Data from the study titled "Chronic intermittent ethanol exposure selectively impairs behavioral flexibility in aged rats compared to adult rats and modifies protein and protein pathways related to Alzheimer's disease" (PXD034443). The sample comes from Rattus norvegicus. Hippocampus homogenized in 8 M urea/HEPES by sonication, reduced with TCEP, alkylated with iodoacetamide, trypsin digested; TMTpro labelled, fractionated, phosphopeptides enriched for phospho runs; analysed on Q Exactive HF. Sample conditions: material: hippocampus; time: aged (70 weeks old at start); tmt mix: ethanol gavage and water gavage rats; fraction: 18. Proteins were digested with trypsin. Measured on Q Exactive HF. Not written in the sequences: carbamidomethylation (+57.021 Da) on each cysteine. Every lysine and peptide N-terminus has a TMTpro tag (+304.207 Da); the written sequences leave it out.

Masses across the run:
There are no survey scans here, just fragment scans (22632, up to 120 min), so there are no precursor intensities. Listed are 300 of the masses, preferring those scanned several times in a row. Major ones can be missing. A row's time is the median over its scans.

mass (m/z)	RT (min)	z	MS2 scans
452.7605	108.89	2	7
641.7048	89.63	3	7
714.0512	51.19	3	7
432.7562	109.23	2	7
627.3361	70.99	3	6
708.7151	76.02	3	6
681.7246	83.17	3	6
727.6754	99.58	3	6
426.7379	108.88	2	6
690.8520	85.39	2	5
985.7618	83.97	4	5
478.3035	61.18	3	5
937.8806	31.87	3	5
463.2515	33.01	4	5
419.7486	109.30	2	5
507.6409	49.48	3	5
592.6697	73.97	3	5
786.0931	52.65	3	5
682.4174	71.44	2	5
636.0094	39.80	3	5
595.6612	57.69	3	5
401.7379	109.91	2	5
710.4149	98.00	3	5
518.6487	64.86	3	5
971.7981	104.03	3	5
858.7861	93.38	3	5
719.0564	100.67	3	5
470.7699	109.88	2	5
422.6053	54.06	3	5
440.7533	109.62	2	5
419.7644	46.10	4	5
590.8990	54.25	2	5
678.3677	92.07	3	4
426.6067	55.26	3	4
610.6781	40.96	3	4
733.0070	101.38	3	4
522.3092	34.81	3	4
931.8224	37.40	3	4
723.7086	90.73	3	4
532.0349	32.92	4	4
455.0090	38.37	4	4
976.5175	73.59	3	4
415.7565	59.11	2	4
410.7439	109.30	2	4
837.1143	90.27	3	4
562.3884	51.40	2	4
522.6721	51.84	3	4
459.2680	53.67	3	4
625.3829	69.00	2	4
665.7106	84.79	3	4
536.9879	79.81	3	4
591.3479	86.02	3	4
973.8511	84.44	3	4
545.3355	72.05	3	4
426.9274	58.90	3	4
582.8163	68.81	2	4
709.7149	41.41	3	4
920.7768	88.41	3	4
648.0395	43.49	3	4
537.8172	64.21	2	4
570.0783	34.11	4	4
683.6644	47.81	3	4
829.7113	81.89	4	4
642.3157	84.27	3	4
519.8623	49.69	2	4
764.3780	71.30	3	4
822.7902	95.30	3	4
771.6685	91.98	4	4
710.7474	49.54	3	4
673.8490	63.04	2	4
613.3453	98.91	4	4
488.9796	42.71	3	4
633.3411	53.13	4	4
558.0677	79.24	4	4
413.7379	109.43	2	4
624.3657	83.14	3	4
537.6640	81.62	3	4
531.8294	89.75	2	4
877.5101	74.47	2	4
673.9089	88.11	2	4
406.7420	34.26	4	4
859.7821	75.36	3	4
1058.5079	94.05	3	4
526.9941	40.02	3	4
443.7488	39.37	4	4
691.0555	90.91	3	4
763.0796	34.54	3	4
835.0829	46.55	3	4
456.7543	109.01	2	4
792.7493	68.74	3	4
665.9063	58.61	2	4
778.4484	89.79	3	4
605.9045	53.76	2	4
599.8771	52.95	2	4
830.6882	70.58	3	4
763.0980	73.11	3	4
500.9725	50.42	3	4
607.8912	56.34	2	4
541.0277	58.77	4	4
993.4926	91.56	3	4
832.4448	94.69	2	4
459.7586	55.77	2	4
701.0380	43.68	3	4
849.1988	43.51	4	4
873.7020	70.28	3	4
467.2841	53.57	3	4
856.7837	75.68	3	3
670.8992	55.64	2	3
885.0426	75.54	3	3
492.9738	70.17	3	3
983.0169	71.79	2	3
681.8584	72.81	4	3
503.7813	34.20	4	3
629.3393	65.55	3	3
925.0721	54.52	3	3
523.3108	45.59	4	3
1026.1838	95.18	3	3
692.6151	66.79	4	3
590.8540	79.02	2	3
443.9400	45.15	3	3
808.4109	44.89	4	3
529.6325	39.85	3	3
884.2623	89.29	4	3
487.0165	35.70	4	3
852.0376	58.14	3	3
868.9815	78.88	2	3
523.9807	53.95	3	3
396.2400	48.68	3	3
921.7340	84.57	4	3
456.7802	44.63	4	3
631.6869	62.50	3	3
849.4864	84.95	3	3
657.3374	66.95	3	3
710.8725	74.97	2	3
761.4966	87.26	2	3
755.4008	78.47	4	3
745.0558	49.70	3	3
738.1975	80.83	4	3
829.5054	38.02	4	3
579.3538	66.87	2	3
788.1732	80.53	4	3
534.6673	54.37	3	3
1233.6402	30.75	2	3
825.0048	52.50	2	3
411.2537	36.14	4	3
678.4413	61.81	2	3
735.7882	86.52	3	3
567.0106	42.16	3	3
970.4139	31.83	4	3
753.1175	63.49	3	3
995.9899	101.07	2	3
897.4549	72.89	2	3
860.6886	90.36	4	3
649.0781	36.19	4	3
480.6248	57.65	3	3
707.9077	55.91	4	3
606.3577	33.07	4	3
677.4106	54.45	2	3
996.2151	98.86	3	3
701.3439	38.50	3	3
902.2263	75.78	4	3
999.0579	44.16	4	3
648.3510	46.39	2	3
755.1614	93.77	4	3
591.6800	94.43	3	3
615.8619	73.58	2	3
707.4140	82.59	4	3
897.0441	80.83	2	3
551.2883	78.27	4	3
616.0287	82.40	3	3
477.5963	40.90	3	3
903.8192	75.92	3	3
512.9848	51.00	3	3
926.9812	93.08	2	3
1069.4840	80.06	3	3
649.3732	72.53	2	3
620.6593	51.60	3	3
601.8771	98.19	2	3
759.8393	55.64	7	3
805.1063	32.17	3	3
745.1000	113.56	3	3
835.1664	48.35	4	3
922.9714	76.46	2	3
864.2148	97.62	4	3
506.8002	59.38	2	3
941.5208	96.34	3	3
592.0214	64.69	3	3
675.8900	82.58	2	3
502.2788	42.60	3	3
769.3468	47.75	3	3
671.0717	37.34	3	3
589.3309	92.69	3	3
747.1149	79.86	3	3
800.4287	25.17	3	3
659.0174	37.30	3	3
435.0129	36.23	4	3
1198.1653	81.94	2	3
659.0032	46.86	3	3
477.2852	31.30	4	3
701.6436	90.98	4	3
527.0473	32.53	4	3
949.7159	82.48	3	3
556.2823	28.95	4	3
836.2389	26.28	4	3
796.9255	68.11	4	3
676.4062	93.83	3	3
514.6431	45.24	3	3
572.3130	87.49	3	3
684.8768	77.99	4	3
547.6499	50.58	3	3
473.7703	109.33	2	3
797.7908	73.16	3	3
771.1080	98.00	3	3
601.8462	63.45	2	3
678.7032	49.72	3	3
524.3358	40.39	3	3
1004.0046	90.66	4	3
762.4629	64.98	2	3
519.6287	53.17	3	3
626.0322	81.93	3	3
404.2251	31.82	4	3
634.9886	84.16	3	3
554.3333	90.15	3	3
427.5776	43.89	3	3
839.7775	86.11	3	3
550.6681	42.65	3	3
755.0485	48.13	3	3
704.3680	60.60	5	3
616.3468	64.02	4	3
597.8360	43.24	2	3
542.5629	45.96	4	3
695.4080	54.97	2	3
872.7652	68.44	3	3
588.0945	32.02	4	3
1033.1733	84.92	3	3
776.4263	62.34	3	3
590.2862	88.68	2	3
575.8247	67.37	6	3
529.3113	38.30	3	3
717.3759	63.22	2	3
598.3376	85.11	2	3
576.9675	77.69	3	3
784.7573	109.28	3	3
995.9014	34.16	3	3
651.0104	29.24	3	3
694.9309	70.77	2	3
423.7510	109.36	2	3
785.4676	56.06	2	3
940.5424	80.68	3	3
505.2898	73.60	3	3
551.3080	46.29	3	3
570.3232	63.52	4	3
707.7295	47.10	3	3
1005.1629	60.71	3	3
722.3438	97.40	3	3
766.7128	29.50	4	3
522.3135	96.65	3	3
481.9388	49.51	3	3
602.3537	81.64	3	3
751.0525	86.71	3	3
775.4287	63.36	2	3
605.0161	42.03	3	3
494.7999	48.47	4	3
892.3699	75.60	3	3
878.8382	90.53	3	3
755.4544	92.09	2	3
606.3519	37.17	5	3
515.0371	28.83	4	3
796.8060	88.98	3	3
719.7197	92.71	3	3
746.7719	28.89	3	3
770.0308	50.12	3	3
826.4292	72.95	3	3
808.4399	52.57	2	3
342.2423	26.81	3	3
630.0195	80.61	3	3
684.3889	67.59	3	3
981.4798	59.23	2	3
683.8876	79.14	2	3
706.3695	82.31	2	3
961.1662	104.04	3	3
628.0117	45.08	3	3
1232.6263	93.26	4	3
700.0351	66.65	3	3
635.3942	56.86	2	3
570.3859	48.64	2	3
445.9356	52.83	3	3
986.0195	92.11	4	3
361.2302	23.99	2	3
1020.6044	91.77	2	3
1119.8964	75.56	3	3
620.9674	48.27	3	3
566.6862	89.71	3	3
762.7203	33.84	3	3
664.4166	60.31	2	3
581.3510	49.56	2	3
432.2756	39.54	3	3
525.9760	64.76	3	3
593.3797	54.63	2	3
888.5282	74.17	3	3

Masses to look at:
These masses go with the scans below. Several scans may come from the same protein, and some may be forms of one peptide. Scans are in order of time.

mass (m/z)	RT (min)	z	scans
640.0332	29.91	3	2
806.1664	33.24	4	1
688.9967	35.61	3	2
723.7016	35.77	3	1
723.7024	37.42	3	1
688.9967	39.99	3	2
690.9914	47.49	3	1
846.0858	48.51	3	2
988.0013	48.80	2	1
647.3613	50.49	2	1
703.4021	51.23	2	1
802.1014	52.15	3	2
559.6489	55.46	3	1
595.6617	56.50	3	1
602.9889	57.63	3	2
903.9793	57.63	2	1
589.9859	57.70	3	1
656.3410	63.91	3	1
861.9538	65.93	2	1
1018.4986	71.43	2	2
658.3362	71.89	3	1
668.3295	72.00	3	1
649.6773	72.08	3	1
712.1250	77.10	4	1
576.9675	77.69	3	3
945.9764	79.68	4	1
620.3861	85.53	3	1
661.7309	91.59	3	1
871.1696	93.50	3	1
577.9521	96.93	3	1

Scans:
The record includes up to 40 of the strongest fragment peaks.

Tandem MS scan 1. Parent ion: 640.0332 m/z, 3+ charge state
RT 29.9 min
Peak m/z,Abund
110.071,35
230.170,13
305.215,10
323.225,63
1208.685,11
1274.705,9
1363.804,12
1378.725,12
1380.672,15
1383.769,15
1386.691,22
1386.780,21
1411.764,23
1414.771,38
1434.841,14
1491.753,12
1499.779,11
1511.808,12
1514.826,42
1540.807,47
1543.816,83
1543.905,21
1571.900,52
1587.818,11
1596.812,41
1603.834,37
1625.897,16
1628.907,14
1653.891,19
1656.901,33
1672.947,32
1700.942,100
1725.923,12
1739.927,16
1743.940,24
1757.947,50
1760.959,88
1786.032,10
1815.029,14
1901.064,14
Candidate peptides: unassigned

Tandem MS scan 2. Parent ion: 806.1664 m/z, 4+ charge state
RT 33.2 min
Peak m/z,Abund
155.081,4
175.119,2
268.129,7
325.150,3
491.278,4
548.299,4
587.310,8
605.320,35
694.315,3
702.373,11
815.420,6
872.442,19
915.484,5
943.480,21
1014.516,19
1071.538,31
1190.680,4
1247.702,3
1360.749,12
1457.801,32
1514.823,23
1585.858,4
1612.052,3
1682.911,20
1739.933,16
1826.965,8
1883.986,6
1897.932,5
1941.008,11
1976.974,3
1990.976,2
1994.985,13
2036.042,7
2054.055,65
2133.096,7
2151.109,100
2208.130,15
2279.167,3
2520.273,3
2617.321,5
Candidate peptides:
- GEGGPP(+15.99)GAAGPP(+15.99)GGSGPAGPP(+15.99)GP(+15.99)QGVKGER: 0.70
Source protein: Collagen alpha-1(III) chain (Col3a1, P13941), if the peptide is right
Fragment matches: internal GP (155.081), y1 (175.119), internal GPP(+15.99) (268.129), internal GGPP(+15.99) (325.150), b2 (491.278), b3 (548.299), b4-H2O (587.310), b4 (605.320), b5 (702.373), b6 (815.420), b7 (872.442), a8 (915.484), b8 (943.480), b9 (1014.516), b10 (1071.538), y8 (1190.680), y9 (1247.702), y10 (1360.749), y11 (1457.801), y12 (1514.823), y13 (1585.858), y14 (1682.911), y15 (1739.933), y16 (1826.965), y17 (1883.986), y18 (1941.008), y19-H2O (2036.042), y19 (2054.055), y20-H2O (2133.096), y20 (2151.109), y21 (2208.130), y22 (2279.167), y25 (2520.273), y26 (2617.321)

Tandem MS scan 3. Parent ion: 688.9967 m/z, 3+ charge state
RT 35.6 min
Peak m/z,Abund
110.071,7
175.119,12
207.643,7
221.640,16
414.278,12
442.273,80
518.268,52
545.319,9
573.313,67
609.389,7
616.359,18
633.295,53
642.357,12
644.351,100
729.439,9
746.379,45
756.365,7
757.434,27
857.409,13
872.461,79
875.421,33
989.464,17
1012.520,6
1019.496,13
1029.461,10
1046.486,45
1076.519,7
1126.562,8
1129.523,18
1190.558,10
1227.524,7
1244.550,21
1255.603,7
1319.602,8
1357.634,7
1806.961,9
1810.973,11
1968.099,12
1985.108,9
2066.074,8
Candidate peptides:
- HMALDM(+15.99)GNEIDTQNR: 0.99
Source protein: Synaptosomal-associated protein 25 (Snap25, P60881)
Fragment matches: immonium H (110.071), y1 (175.119), b1(2+) (221.640), a1 (414.278), b1 (442.273), y4 (518.268), a2 (545.319), b2 (573.313), a3 (616.359), y5 (633.295), b3 (644.351), a4 (729.439), y6 (746.379), b4 (757.434), y7-H2O (857.409), b5 (872.461), y7 (875.421), y8 (989.464), b7-CH4SO (1012.520), b6 (1019.496), y9-NH3 (1029.461), y9 (1046.486), b7 (1076.519), b8-CH4SO (1126.562), y10-CH4SO (1129.523), b8 (1190.558), y11-CH4SO (1244.550), b9-CH4SO (1255.603), b9 (1319.602), y12-CH4SO (1357.634)

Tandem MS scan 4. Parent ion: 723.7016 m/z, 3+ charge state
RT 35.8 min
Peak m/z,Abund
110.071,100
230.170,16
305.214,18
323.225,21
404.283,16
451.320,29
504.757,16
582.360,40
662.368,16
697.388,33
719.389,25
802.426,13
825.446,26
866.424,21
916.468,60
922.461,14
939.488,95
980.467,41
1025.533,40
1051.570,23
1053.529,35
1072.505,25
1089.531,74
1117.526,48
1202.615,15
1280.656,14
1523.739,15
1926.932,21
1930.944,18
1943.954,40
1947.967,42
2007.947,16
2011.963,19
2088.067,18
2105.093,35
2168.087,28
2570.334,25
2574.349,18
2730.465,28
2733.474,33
Candidate peptides:
- VEEGM(+15.99)NHINQDMK: 0.99
Source protein: a variant or close relative of Synaptosomal-associated protein 25 (Snap25, P60881)
Fragment matches: immonium H (110.071), cleaved tag (305.214), b1 (404.283), y1 (451.320), y2 (582.360), b3 (662.368), y3 (697.388), b4 (719.389), b5-CH4SO (802.426), y4 (825.446), b5 (866.424), b6-CH4SO (916.468), y5-NH3 (922.461), y5 (939.488), b6 (980.467), b7-CH4SO (1053.529), a7 (1089.531), b7 (1117.526), b9-CH4SO (1280.656), b11-CH4SO (1523.739)

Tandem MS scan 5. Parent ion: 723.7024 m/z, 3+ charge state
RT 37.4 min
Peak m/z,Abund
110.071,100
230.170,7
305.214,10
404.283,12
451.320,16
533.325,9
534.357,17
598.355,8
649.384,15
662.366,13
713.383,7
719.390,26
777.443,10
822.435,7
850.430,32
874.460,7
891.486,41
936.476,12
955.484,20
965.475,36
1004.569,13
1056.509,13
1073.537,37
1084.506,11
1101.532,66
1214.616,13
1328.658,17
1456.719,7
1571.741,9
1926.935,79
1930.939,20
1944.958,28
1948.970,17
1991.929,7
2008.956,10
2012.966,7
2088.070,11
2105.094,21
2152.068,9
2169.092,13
Same precursor as scan 4, but 2 min later. A modification may sit on another residue here, which would move the fragments between the two sites. The peaks in common include scan 4's b1, b3, b4 and y1.
Candidate peptides:
- VEEGMNHINQDM(+15.99)K: 0.99
Source protein: a variant or close relative of Synaptosomal-associated protein 25 (Snap25, P60881)
Fragment matches: immonium H (110.071), cleaved tag (305.214), b1 (404.283), y1 (451.320), b2 (533.325), y2-CH4SO (534.357), y2 (598.355), y3-CH4SO (649.384), b3 (662.366), y3 (713.383), b4 (719.390), y4-CH4SO (777.443), a5 (822.435), b5 (850.430), y5-CH4SO (891.486), y5 (955.484), y6-CH4SO (1004.569), a7 (1073.537), b7-NH3 (1084.506), b7 (1101.532), b8 (1214.616), b9 (1328.658), b10 (1456.719), b11 (1571.741), parent (2169.092)

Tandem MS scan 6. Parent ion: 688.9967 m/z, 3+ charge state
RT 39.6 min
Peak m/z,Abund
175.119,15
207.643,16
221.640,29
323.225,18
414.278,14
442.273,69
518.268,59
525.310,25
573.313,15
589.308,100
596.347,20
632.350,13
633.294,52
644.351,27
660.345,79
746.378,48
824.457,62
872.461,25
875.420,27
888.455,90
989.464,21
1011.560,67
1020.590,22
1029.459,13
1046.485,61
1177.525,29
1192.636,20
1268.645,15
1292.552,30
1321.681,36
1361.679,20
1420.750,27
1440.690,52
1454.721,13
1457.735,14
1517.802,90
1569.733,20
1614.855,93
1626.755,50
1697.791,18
The same precursor as scan 3, but 4 min later. A modification may sit on another residue here, which would move the fragments between the two sites. The peaks in common include scan 3's b1(2+), y1, y4, y5, y6, y7, y8 and y9.
Candidate peptides:
- HM(+15.99)ALDMGNEIDTQNR: 0.99
Source protein: Synaptosomal-associated protein 25 (Snap25, P60881)
Fragment matches: y1 (175.119), b1(2+) (221.640), a1 (414.278), b1 (442.273), y4 (518.268), b2-CH4SO (525.310), b2 (589.308), b3-CH4SO (596.347), a3 (632.350), y5 (633.294), b3 (660.345), y6 (746.378), b5-CH4SO (824.457), y7 (875.420), b5 (888.455), y8 (989.464), y9-NH3 (1029.459), y9 (1046.485), y10 (1177.525), y11 (1292.552)

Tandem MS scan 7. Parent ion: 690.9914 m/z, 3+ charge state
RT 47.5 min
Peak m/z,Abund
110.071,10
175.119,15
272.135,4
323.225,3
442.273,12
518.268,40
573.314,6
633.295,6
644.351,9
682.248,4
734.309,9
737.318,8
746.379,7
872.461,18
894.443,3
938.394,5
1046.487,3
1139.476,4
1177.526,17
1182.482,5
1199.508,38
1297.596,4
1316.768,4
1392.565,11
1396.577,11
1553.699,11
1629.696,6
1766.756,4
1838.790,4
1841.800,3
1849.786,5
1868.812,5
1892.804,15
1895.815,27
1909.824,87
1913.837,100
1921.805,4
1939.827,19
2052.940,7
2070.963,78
Against scan 3, this peptide measures about 5.98 Da heavier. The peaks in common include that scan's b1, b2, b3, y1, y4, y5, y6 and y9.
Candidate peptides:
- HMALDMGNEIDTQNR + a sodium ion in place of a proton (+21.982 Da) (site open): 0.90
Source protein: Synaptosomal-associated protein 25 (Snap25, P60881)
Fragment matches: immonium H (110.071), y1 (175.119), y2-NH3 (272.135), b1 (442.273), y4 (518.268), b2 (573.314), y5 (633.295), b3 (644.351), y6 (746.379), b5 (894.443), y9 (1046.487), y10 (1177.526), b11 (1553.699), y14 (1629.696), parent (2070.963)

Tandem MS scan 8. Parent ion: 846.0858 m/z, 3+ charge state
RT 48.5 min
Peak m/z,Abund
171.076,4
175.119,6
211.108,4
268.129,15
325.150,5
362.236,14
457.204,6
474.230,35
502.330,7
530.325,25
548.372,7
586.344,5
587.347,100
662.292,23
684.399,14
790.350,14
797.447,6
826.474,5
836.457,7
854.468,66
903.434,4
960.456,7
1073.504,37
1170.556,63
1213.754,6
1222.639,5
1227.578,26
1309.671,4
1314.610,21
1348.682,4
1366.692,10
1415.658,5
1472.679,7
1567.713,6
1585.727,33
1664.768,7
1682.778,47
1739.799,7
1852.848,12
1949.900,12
Candidate peptides:
- GPAGPP(+15.99)GPP(+15.99)GTSGPP(+15.99)GLQGMP(+15.99)GER: 0.75
Source protein: Collagen alpha-1(III) chain (Col3a1, P13941), if the peptide is right
Fragment matches: internal P(+15.99)G (171.076), y1 (175.119), internal PP(+15.99) (211.108), internal GPP(+15.99) (268.129), internal GPP(+15.99)G (325.150), b1 (362.236), y4-NH3 (457.204), y4 (474.230), a3 (502.330), b3 (530.325), b4 (587.347), y6 (662.292), b5 (684.399), y7 (790.350), b6 (797.447), a7 (826.474), b7-H2O (836.457), b7 (854.468), y8 (903.434), y9 (960.456), y10 (1073.504), y11 (1170.556), b11 (1222.639), y12 (1227.578), b12 (1309.671), y13 (1314.610), b13-H2O (1348.682), b13 (1366.692), y14 (1415.658), y15 (1472.679), y16-H2O (1567.713), y16 (1585.727), y17-H2O (1664.768), y17 (1682.778), y18 (1739.799), y19 (1852.848), y20 (1949.900)

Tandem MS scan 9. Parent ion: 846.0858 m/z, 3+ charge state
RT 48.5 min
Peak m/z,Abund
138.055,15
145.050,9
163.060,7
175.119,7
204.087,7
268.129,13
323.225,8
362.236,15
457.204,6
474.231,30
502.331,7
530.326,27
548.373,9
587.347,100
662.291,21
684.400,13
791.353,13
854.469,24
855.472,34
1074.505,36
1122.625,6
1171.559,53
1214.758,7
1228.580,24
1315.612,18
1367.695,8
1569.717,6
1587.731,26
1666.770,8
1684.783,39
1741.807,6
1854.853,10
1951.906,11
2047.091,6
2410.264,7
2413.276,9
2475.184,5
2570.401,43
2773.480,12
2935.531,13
Candidate peptides:
- GPAGPP(+15.99)GPP(+15.99)GTSGPP(+15.99)GLQGMP(+15.99)GER: 0.25
Source protein: Collagen alpha-1(III) chain (Col3a1, P13941), if the peptide is right
Fragment matches: y1 (175.119), internal GPP(+15.99) (268.129), b1 (362.236), y4-NH3 (457.204), y4 (474.231), a3 (502.331), b3 (530.326), b4 (587.347), y6 (662.291), b5 (684.400), b7 (854.469)

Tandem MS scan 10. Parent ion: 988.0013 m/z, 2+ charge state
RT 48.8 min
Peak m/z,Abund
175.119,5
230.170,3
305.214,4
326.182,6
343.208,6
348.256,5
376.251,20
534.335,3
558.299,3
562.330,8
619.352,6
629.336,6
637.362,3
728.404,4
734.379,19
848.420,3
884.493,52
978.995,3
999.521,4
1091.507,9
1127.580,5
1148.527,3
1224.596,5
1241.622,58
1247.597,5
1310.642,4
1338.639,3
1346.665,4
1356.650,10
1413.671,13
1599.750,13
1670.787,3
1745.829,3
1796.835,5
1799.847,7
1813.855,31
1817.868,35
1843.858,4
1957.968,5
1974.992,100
Candidate peptides:
- AWGN(+0.98)NQDGVVASQPAR: 0.99
Source protein: Synaptosomal-associated protein 25 (Snap25, P60881)
Fragment matches: y1 (175.119), cleaved tag (305.214), y3-NH3 (326.182), y3 (343.208), a1 (348.256), b1 (376.251), a2 (534.335), y5 (558.299), b2 (562.330), b3 (619.352), y6 (629.336), y7 (728.404), b4 (734.379), b5 (848.420), y9 (884.493), parent-H2O(2+) (978.995), y10 (999.521), b7 (1091.507), y11 (1127.580), b8 (1148.527), y12-NH3 (1224.596), y12 (1241.622), b9 (1247.597), y13-H2O (1338.639), b10 (1346.665), y13 (1356.650), y14 (1413.671), y15 (1599.750), parent (1974.992)

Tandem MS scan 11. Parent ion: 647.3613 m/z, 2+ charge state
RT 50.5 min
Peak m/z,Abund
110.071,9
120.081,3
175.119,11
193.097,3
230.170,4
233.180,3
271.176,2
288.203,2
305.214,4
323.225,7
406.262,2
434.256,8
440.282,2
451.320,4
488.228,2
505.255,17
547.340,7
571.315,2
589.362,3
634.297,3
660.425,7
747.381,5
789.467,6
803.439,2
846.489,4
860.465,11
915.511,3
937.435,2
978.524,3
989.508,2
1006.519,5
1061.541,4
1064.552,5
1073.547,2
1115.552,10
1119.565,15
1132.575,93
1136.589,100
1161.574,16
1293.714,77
Candidate peptides:
- EIIEGCIR: 0.99
Source protein: Serine/threonine-protein kinase WNK1 (Wnk1, Q9JIH7) (or a close relative)
Fragment matches: y1 (175.119), y2-NH3 (271.176), y2 (288.203), cleaved tag (305.214), a1 (406.262), b1 (434.256), y4-NH3 (488.228), y4 (505.255), b2 (547.340), y5 (634.297), b3 (660.425), y6 (747.381), b4 (789.467), b5 (846.489), y7 (860.465), a6 (978.524), b6 (1006.519), parent (1293.714)

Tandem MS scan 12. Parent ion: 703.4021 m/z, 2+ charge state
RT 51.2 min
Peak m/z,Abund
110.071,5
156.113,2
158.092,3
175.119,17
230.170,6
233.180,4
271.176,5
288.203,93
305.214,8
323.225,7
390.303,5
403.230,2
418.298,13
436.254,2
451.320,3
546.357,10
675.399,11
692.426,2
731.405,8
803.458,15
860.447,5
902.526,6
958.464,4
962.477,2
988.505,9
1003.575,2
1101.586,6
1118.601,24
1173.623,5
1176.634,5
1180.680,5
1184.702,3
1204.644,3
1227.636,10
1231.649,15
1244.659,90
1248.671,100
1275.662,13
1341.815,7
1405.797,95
Candidate peptides:
- LQEQVTDLR: 0.99
Source protein: Nucleoprotein TPR (Tpr, F1MA98)
Fragment matches: y1-NH3 (158.092), y1 (175.119), y2-NH3 (271.176), y2 (288.203), cleaved tag (305.214), a1 (390.303), y3 (403.230), b1 (418.298), b2 (546.357), b3 (675.399), y6 (731.405), b4 (803.458), y7 (860.447), b5 (902.526), y8 (988.505), b6 (1003.575), b7 (1118.601), parent (1405.797)

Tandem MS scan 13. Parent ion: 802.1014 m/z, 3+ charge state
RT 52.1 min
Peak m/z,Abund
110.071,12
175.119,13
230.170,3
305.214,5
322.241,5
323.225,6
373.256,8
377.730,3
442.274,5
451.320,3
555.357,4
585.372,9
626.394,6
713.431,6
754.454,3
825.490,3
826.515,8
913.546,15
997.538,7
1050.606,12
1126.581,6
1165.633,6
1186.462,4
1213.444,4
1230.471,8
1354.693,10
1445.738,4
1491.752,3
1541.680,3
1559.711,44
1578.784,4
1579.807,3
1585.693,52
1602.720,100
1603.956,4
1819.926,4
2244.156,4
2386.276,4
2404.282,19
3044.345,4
Candidate peptides:
- HLAQAGDELDHSIQPTLVR: 0.99
Source protein: BH3-interacting domain death agonist (Bid, Q9JLT6)
Fragment matches: immonium H (110.071), y1 (175.119), cleaved tag (305.214), b4(2+) (377.730), b1 (442.274), b2 (555.357), y5 (585.372), b3 (626.394), y6 (713.431), b4 (754.454), b5 (825.490), y7 (826.515), y8 (913.546), b7 (997.538), y9 (1050.606), b8 (1126.581), y10 (1165.633), b10 (1354.693), b11 (1491.752), b12 (1578.784), y14 (1579.807), b14 (1819.926), parent (2404.282)

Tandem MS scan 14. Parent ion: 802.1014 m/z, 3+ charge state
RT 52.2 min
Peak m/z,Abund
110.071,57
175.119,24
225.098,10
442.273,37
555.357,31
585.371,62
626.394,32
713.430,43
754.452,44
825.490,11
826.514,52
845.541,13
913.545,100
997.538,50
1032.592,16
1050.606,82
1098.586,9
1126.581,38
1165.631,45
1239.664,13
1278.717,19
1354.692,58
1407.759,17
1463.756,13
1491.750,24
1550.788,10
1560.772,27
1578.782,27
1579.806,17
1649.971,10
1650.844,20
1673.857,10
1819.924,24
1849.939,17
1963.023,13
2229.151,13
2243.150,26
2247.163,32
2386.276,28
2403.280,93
Same precursor as scan 13 and at about the same time. Recurring here: that scan's y1, y5, y6, y7, y8, y9, y10 and y14.
Candidate peptides:
- HLAQAGDELDHSIQPTLVR: 0.99
Source protein: BH3-interacting domain death agonist (Bid, Q9JLT6)
Fragment matches: immonium H (110.071), y1 (175.119), internal HS (225.098), b1 (442.273), b2 (555.357), y5 (585.371), b3 (626.394), y6 (713.430), b4 (754.452), b5 (825.490), y7 (826.514), y8 (913.545), b7 (997.538), y9-H2O (1032.592), y9 (1050.606), a8 (1098.586), b8 (1126.581), y10 (1165.631), b9 (1239.664), y11 (1278.717), b10 (1354.692), y12 (1407.759), a11 (1463.756), b11 (1491.750), a12 (1550.788), b12-H2O (1560.772), b12 (1578.782), y14 (1579.806), y15 (1650.844), b13-H2O (1673.857), b14 (1819.924), y17 (1849.939), y18 (1963.023)

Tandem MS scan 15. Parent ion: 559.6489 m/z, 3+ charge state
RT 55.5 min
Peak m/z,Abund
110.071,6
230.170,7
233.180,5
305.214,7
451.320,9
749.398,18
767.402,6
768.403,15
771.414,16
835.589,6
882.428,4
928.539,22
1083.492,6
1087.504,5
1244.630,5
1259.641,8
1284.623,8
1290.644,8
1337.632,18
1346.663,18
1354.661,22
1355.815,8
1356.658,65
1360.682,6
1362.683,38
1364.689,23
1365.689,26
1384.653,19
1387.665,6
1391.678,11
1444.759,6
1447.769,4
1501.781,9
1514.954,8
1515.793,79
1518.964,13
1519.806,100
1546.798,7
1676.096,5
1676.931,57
Candidate peptides: unknown

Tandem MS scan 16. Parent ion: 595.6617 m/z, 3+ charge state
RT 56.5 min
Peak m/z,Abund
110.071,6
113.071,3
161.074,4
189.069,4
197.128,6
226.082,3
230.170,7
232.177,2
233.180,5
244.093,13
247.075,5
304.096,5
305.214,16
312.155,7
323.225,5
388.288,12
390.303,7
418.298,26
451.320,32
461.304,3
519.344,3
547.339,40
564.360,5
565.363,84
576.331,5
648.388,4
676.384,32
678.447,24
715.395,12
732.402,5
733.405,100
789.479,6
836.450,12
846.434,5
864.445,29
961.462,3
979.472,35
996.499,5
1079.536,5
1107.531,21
Candidate peptides:
- IEEGMDQINK: 0.99
Source protein: Synaptosomal-associated protein 25 (Snap25, P60881) (or a close relative)
Fragment matches: internal GM-CO (161.074), internal GM (189.069), internal DQ (244.093), internal MD (247.075), internal GMD (304.096), cleaved tag (305.214), a1 (390.303), b1 (418.298), y1 (451.320), a2 (519.344), b2 (547.339), y2 (565.363), a3 (648.388), b3 (676.384), y3 (678.447), b4-H2O (715.395), b4 (733.405), y4-NH3 (789.479), a5 (836.450), b5-H2O (846.434), b5 (864.445), b6-H2O (961.462), b6 (979.472), a7 (1079.536), b7 (1107.531)

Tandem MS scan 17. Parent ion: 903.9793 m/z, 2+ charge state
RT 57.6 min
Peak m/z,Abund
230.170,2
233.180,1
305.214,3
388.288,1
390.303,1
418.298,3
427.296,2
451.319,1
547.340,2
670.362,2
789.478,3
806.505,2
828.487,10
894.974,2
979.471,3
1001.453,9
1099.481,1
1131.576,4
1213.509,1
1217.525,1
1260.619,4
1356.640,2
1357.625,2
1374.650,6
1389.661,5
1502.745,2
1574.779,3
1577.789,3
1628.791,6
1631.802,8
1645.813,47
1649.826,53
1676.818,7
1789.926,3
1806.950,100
Candidate peptides:
- IEEGMDQINK, carrying a sodium ion in place of a proton (+21.982 Da) at an undetermined site: 0.40
Source protein: Synaptosomal-associated protein 25 (Snap25, P60881) (or a close relative), if the peptide is right
Fragment matches: cleaved tag (305.214), a1 (390.303), b1 (418.298), y1 (451.319), b2 (547.340), y4-NH3 (789.478), y4 (806.505), parent-H2O(2+) (894.974), b6 (1001.453), y7 (1131.576), y8 (1260.619), b9 (1356.640), y9 (1389.661), parent (1806.950)

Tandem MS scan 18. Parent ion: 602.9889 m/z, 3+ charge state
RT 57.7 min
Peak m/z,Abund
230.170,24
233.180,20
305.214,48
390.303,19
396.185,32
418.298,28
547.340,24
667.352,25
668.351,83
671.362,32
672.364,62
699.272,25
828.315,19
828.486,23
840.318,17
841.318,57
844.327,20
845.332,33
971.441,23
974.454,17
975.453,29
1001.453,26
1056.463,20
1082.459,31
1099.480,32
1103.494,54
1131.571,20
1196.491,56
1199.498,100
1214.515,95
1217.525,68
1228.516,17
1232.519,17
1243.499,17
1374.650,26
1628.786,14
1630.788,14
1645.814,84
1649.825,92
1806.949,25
Candidate peptides:
- IEEGMDQINK plus a sodium ion in place of a proton (+21.982 Da), site not determined: 0.40
Source protein: Synaptosomal-associated protein 25 (Snap25, P60881) (or a close relative), if the peptide is right
Fragment matches: cleaved tag (305.214), a1 (390.303), b1 (418.298), b2 (547.340), b6 (1001.453), y7 (1131.571), parent (1806.949)

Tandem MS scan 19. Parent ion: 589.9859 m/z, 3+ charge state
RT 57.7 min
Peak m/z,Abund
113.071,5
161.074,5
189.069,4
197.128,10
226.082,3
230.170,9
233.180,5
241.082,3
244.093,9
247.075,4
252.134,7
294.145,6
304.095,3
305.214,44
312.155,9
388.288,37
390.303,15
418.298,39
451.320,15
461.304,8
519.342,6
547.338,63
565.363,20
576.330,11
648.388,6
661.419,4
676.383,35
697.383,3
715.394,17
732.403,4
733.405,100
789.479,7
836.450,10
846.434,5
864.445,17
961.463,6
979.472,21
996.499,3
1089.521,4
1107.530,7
Candidate peptides:
- IEEGMDQ(-17.03)INK: 0.20
- IEEGMDQIN(-17.03)K: 0.10
Source protein: Synaptosomal-associated protein 25 (Snap25, P60881) (or a close relative), if the peptide is right
Fragment matches (first sequence): internal GM-CO (161.074), internal GM (189.069), internal MD (247.075), internal GMD (304.095), cleaved tag (305.214), a1 (390.303), b1 (418.298), y1 (451.320), a2 (519.342), b2 (547.338), y2 (565.363), a3 (648.388), y3-NH3 (661.419), b3 (676.383), b4-H2O (715.394), b4 (733.405), y4 (789.479), a5 (836.450), b5-H2O (846.434), b5 (864.445), b6-H2O (961.463), b6 (979.472)

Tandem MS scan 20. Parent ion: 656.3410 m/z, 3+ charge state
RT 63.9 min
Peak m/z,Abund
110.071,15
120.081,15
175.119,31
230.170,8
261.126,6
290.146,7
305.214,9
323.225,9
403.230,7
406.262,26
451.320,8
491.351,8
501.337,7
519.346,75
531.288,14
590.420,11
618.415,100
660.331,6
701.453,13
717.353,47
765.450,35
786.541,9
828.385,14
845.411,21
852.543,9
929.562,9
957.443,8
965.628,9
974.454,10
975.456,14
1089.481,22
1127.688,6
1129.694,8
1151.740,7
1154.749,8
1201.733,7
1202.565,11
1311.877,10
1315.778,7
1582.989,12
Candidate peptides:
- TLVM(+15.99)LDEQGEQLDR: 0.99
Source protein: a variant or close relative of Synaptosomal-associated protein 25 (Snap25, P60881)
Fragment matches: y1 (175.119), internal M(+15.99)L (261.126), y2 (290.146), cleaved tag (305.214), y3 (403.230), b1 (406.262), a2 (491.351), b2-H2O (501.337), b2 (519.346), y4 (531.288), a3 (590.420), b3 (618.415), y5 (660.331), b4-CH4SO (701.453), y6 (717.353), b4 (765.450), y7-NH3 (828.385), y7 (845.411), b6-CH4SO (929.562), y8 (974.454), y9 (1089.481), y10 (1202.565)

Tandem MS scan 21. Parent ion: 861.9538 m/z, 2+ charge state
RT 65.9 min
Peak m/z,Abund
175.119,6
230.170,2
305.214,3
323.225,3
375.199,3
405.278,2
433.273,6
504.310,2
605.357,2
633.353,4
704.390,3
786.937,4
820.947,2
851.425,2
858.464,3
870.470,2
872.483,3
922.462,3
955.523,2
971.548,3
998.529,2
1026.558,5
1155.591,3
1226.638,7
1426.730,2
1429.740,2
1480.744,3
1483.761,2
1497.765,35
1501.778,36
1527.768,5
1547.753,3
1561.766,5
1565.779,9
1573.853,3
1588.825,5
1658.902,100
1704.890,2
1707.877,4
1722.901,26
Candidate peptides:
- QAEAM(+15.99)ALLAEAER: 0.90
Source protein: Alpha-soluble NSF attachment protein (Napa, P54921)
Fragment matches: y1 (175.119), cleaved tag (305.214), y3 (375.199), a1 (405.278), b1 (433.273), b2 (504.310), a3 (605.357), b3 (633.353), b4 (704.390), b5 (851.425), b6-CH4SO (858.464), y8 (872.483), b6 (922.462), y9-CH4SO (955.523), b7-CH4SO (971.548), y10-CH4SO (1026.558), y12-CH4SO (1226.638), parent (1722.901)

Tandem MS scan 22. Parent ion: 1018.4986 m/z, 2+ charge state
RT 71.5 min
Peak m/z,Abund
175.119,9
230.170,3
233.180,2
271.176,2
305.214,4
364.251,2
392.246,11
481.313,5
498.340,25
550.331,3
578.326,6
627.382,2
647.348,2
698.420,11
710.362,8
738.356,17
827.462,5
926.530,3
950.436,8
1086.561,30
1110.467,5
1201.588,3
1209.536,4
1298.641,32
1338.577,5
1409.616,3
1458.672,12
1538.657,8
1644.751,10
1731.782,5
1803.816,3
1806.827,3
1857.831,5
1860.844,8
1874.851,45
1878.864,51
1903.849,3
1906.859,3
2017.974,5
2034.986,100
Candidate peptides:
- SWCPDCVEAEPIIR: 0.99
Source protein: Thioredoxin domain-containing protein 17 (Txndc17, B0K010)
Fragment matches: y1 (175.119), y2-NH3 (271.176), cleaved tag (305.214), a1 (364.251), b1 (392.246), y4-NH3 (481.313), y4 (498.340), a2 (550.331), b2 (578.326), y5 (627.382), y6 (698.420), a3 (710.362), b3 (738.356), y7 (827.462), y8 (926.530), b5 (950.436), y9 (1086.561), b6 (1110.467), y10 (1201.588), b7 (1209.536), y11 (1298.641), b8 (1338.577), b9 (1409.616), y12 (1458.672), b10 (1538.657), y13 (1644.751)

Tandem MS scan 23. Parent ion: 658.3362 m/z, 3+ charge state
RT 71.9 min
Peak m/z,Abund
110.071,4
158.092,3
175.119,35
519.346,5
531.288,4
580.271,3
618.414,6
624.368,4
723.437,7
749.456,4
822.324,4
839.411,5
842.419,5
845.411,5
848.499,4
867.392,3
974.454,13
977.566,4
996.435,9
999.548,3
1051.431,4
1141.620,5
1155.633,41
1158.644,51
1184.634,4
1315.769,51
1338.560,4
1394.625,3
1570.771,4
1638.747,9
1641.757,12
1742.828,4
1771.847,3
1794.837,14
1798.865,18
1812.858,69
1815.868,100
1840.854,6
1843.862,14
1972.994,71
Relative to scan 20, the neutral mass is about 5.99 Da heavier. Recurring here: that scan's b2, b3, y1, y4, y7 and y8.
Candidate peptides:
- TLVMLDEQGEQLDR with a sodium ion in place of a proton (+21.982 Da) (unlocalised): 0.90
Source protein: a variant or close relative of Synaptosomal-associated protein 25 (Snap25, P60881)
Fragment matches: y1-NH3 (158.092), y1 (175.119), b2 (519.346), y4 (531.288), b3 (618.414), b4 (749.456), y7 (845.411), y8 (974.454), b6 (999.548), y11-NH3 (1338.560), b11 (1570.771), parent (1972.994)

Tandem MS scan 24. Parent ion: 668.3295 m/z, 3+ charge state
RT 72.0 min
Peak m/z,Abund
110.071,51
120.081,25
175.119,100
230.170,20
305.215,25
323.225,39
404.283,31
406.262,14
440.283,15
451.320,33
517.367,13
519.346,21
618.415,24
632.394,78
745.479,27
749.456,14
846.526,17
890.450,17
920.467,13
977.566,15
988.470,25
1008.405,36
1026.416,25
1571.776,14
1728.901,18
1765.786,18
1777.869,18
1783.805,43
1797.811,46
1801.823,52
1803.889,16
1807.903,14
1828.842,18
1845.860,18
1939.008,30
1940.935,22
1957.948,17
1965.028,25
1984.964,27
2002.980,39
Candidate peptides:
- TLVMLDEQGEQLER, carrying a calcium ion in place of two protons (+37.947 Da) at an undetermined site: 0.40
Source protein: Synaptosomal-associated protein 25 (Snap25, P60881), if the peptide is right
Fragment matches: y1 (175.119), cleaved tag (305.215), b1 (406.262), b2 (519.346), b3 (618.415), b4 (749.456), b6 (977.566), y8-H2O (1008.405), y8 (1026.416), parent (2002.980)

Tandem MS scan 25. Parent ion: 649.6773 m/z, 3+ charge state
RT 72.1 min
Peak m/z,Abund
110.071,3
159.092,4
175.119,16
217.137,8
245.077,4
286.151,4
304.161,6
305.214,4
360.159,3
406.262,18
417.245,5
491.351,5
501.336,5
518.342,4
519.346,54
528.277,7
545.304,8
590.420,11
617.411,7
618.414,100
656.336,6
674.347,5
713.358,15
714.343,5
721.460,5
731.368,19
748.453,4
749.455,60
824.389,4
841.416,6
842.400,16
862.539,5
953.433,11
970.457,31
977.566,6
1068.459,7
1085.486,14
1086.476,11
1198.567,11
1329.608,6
Candidate peptides: unassigned

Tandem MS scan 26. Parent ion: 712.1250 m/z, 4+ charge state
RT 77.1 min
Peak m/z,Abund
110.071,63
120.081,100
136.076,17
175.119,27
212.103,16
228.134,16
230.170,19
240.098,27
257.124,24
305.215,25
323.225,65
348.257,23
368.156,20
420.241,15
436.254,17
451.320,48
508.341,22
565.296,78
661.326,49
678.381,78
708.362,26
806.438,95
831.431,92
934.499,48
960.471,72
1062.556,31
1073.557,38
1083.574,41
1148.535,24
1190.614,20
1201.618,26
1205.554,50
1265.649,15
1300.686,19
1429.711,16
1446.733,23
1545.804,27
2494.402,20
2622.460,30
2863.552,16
Candidate peptides:
- MELQQQQQQVVQLEGLENATAR: 0.99
Source protein: a variant or close relative of Transmembrane and coiled-coil domain family 2 (Tmcc2, D3ZE26)
Fragment matches: y1 (175.119), internal QV (228.134), internal QQ (257.124), cleaved tag (305.215), b1 (436.254), b2 (565.296), y6 (661.326), b3 (678.381), b4 (806.438), y8 (831.431), b5 (934.499), y9 (960.471), b6 (1062.556), y10 (1073.557), b7 (1190.614), y11 (1201.618), y12 (1300.686), b9-NH3 (1429.711), b9 (1446.733), b10 (1545.804)

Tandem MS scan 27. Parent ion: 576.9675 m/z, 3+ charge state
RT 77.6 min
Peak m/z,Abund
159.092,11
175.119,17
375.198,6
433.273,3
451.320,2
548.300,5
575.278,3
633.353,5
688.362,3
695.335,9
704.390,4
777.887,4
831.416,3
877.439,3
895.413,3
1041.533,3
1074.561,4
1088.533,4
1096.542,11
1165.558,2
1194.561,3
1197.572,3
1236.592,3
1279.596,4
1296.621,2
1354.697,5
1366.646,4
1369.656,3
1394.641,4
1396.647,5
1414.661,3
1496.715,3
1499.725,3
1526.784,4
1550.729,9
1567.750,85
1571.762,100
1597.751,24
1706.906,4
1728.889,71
Candidate peptides: unassigned

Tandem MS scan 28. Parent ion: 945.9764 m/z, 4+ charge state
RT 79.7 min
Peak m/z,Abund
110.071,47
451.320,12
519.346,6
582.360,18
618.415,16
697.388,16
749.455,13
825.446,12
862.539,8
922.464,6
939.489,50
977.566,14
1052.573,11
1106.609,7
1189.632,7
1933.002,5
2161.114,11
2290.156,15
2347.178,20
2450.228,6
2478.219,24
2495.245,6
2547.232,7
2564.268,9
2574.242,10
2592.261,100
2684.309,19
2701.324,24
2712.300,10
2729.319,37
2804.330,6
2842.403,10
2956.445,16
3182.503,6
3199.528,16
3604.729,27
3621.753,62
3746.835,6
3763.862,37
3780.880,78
Compared with scan 4, the neutral mass is about 1611.79 Da heavier. Shared peaks include that scan's y1, y2, y3, y4 and y5. Shifted by that mass: scan 4's b5 to 2478.219 (b19 here), b6 to 2592.261 (b20 here), b7 to 2729.319 (b21 here).
Candidate peptides:
- TLVMLDEQGEQLDRVEEGMNHINQDMK: 0.99
Source protein: a variant or close relative of Synaptosomal-associated protein 25 (Snap25, P60881)
Fragment matches: immonium H (110.071), y1 (451.320), b2 (519.346), y2 (582.360), b3 (618.415), y3 (697.388), b4 (749.455), y4 (825.446), b5 (862.539), y5-NH3 (922.464), y5 (939.489), b6 (977.566), y6 (1052.573), b7 (1106.609), y7 (1189.632), b14 (1933.002), b16 (2161.114), b17 (2290.156), b18 (2347.178), a19 (2450.228), b19 (2478.219), y19 (2547.232), a20 (2564.268), b20-H2O (2574.242), b20 (2592.261), a21 (2701.324), b21-NH3 (2712.300), b21 (2729.319), y21 (2804.330), b22 (2842.403), b23 (2956.445), b25-NH3 (3182.503), b25 (3199.528), parent (3780.880)

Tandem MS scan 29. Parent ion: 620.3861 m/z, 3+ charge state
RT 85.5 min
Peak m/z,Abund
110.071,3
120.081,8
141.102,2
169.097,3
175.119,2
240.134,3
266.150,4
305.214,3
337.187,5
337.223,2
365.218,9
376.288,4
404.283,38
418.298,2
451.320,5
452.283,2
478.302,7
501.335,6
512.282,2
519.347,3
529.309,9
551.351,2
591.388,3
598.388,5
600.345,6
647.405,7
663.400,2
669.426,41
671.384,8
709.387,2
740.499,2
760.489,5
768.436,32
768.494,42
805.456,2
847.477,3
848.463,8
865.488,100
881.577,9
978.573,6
Candidate peptides:
- VPPAVIIPPAAPLSGR: 0.99
Source protein: Serine/threonine-protein kinase WNK1 (Wnk1, Q9JIH7)
Fragment matches: internal PA-CO (141.102), internal PA (169.097), y1 (175.119), internal PAA (240.134), internal PPA (266.150), cleaved tag (305.214), internal PPAA (337.187), internal PPAV (365.218), a1 (376.288), b1 (404.283), internal PPAVI (478.302), b2 (501.335), y5-NH3 (512.282), y5 (529.309), internal PPAVII (591.388), b3 (598.388), y6 (600.345), b4 (669.426), y7 (671.384), a5 (740.499), y8 (768.436), b5 (768.494), y9-H2O (847.477), y9-NH3 (848.463), y9 (865.488), b6 (881.577), y10 (978.573)

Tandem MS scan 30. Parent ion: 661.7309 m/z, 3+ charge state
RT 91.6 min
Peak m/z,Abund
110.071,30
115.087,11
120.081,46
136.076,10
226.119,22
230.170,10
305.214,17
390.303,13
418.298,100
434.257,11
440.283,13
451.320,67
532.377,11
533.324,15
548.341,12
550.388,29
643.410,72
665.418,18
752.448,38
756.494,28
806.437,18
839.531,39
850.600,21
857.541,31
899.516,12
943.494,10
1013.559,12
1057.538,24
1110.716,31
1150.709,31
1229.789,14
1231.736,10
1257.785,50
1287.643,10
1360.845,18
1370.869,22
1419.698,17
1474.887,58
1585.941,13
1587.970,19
Candidate peptides:
- IPQLTLNFSDVK: 0.99
Source protein: Voltage-gated inwardly rectifying potassium channel KCNH7 (Kcnh7, O54852)
Fragment matches: immonium F (120.081), internal PQ (226.119), cleaved tag (305.214), a1 (390.303), b1 (418.298), y1 (451.320), y2-H2O (532.377), y2 (550.388), b3 (643.410), y3 (665.418), y4 (752.448), b4 (756.494), b5-H2O (839.531), b5 (857.541), y5 (899.516), y6 (1013.559), b8 (1231.736)

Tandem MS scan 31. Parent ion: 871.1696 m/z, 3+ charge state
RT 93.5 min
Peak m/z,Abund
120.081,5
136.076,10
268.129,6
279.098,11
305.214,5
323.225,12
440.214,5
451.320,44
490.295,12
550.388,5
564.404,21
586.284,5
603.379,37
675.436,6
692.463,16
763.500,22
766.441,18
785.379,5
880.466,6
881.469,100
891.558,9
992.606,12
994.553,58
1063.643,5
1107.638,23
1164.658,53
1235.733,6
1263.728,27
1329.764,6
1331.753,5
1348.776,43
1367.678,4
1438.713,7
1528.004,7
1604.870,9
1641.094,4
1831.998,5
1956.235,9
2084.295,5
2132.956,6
Candidate peptides:
- NALYDLLGVPSTATQAQIK: 0.99
Source protein: DnaJ homolog subfamily C member 30, mitochondrial (Dnajc30, A6J0F1)
Fragment matches: immonium Y (136.076), internal YD (279.098), cleaved tag (305.214), y1 (451.320), b2 (490.295), y2 (564.404), internal PSTATQ (586.284), b3 (603.379), y3-NH3 (675.436), y3 (692.463), y4 (763.500), b4 (766.441), b5 (881.469), y5 (891.558), y6 (992.606), b6 (994.553), y7 (1063.643), b7 (1107.638), b8 (1164.658), a9 (1235.733), b9 (1263.728), y10-NH3 (1331.753), y10 (1348.776)

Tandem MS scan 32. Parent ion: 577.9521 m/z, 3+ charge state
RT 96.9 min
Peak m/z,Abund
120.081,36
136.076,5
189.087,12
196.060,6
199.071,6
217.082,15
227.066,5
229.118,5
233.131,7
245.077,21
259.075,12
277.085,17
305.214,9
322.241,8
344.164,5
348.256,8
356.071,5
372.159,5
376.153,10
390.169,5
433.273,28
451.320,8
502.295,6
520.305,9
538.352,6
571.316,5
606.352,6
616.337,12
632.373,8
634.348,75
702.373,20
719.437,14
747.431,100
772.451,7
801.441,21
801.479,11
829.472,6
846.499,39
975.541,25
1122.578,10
Candidate peptides:
- QSNLVEM(+15.99)IFSED: 0.99
Source protein: Thioredoxin domain-containing protein 17 (Txndc17, B0K010)
Fragment matches: immonium F (120.081), internal SE-CO (189.087), internal SE-H2O (199.071), internal SE (217.082), internal VE (229.118), y2-H2O (245.077), internal EM(+15.99)-H2O (259.075), internal EM(+15.99) (277.085), cleaved tag (305.214), internal EM(+15.99)I-H2O (372.159), internal VEM(+15.99) (376.153), internal EM(+15.99)I (390.169), b1 (433.273), b2-H2O (502.295), b2 (520.305), a3 (606.352), b3-H2O (616.337), b3 (634.348), a4 (719.437), b4 (747.431), b5-NH3 (829.472), b5 (846.499), b6 (975.541), b7 (1122.578)

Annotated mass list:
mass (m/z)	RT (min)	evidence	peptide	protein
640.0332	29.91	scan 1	unlabelled	-
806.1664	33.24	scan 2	GEGGPP(+15.99)GAAGPP(+15.99)GGSGPAGPP(+15.99)GP(+15.99)QGVKGER (uncertain)	Col3a1, if the peptide is right
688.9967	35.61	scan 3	HMALDM(+15.99)GNEIDTQNR	Snap25
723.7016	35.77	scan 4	VEEGM(+15.99)NHINQDMK	a variant or close relative of Snap25
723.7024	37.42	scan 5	VEEGMNHINQDM(+15.99)K	a variant or close relative of Snap25
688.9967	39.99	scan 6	HM(+15.99)ALDMGNEIDTQNR	Snap25
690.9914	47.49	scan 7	HMALDMGNEIDTQNR and a sodium ion in place of a proton (+21.982 Da), position not fixed by the fragments	Snap25
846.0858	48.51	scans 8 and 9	GPAGPP(+15.99)GPP(+15.99)GTSGPP(+15.99)GLQGMP(+15.99)GER (uncertain)	Col3a1, if the peptide is right
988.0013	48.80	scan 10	AWGN(+0.98)NQDGVVASQPAR	Snap25
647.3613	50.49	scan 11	EIIEGCIR	Wnk1 (or a close relative)
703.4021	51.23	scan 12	LQEQVTDLR	Tpr
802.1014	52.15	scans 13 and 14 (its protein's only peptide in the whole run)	HLAQAGDELDHSIQPTLVR	Bid (rests on one peptide)
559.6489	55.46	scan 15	unlabelled	-
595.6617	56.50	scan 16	IEEGMDQINK	Snap25 (or a close relative)
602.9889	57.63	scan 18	IEEGMDQINK with a sodium ion in place of a proton (+21.982 Da) (unlocalised) (only a guess)	Snap25 (or a close relative), if the peptide is right
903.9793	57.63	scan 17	IEEGMDQINK, carrying a sodium ion in place of a proton (+21.982 Da) at an undetermined site (only a guess)	Snap25 (or a close relative), if the peptide is right
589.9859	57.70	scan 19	IEEGMDQ(-17.03)INK (only a guess)	Snap25 (or a close relative), if the peptide is right
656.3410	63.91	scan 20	TLVM(+15.99)LDEQGEQLDR	a variant or close relative of Snap25
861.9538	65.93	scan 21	QAEAM(+15.99)ALLAEAER	Napa
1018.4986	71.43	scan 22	SWCPDCVEAEPIIR	Txndc17
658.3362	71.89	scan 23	TLVMLDEQGEQLDR, carrying a sodium ion in place of a proton (+21.982 Da) at an undetermined site	a variant or close relative of Snap25
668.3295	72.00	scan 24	TLVMLDEQGEQLER with a calcium ion in place of two protons (+37.947 Da); the site is not settled (only a guess)	Snap25, if the peptide is right
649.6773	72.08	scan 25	unlabelled	-
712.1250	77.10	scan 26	MELQQQQQQVVQLEGLENATAR	a variant or close relative of Tmcc2
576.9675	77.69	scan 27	unlabelled	-
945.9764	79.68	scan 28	TLVMLDEQGEQLDRVEEGMNHINQDMK	a variant or close relative of Snap25
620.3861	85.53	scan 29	VPPAVIIPPAAPLSGR	Wnk1
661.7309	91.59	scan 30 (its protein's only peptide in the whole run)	IPQLTLNFSDVK	Kcnh7 (rests on one peptide)
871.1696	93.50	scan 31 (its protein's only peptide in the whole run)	NALYDLLGVPSTATQAQIK	Dnajc30 (rests on one peptide)
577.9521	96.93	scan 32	QSNLVEM(+15.99)IFSED	Txndc17

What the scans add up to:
- Scans 3, 4, 5, 6, 7, 10, 16, 20, 23 and 28: 6 peptides of Synaptosomal-associated protein 25 (Snap25, P60881) or of its close relatives. Scans 17, 18, 19 and 24 may belong here too.
- Scans 11 and 29: 2 peptides of Serine/threonine-protein kinase WNK1 (Wnk1, Q9JIH7). These scans cover residues 454-461 and 1852-1867 of its 2126 residues. 1 of the peptides could also come from a close relative.
- Scans 22 and 32: 2 peptides of Thioredoxin domain-containing protein 17 (Txndc17, B0K010). These scans cover residues 41-54 and 112-123 of its 123 residues.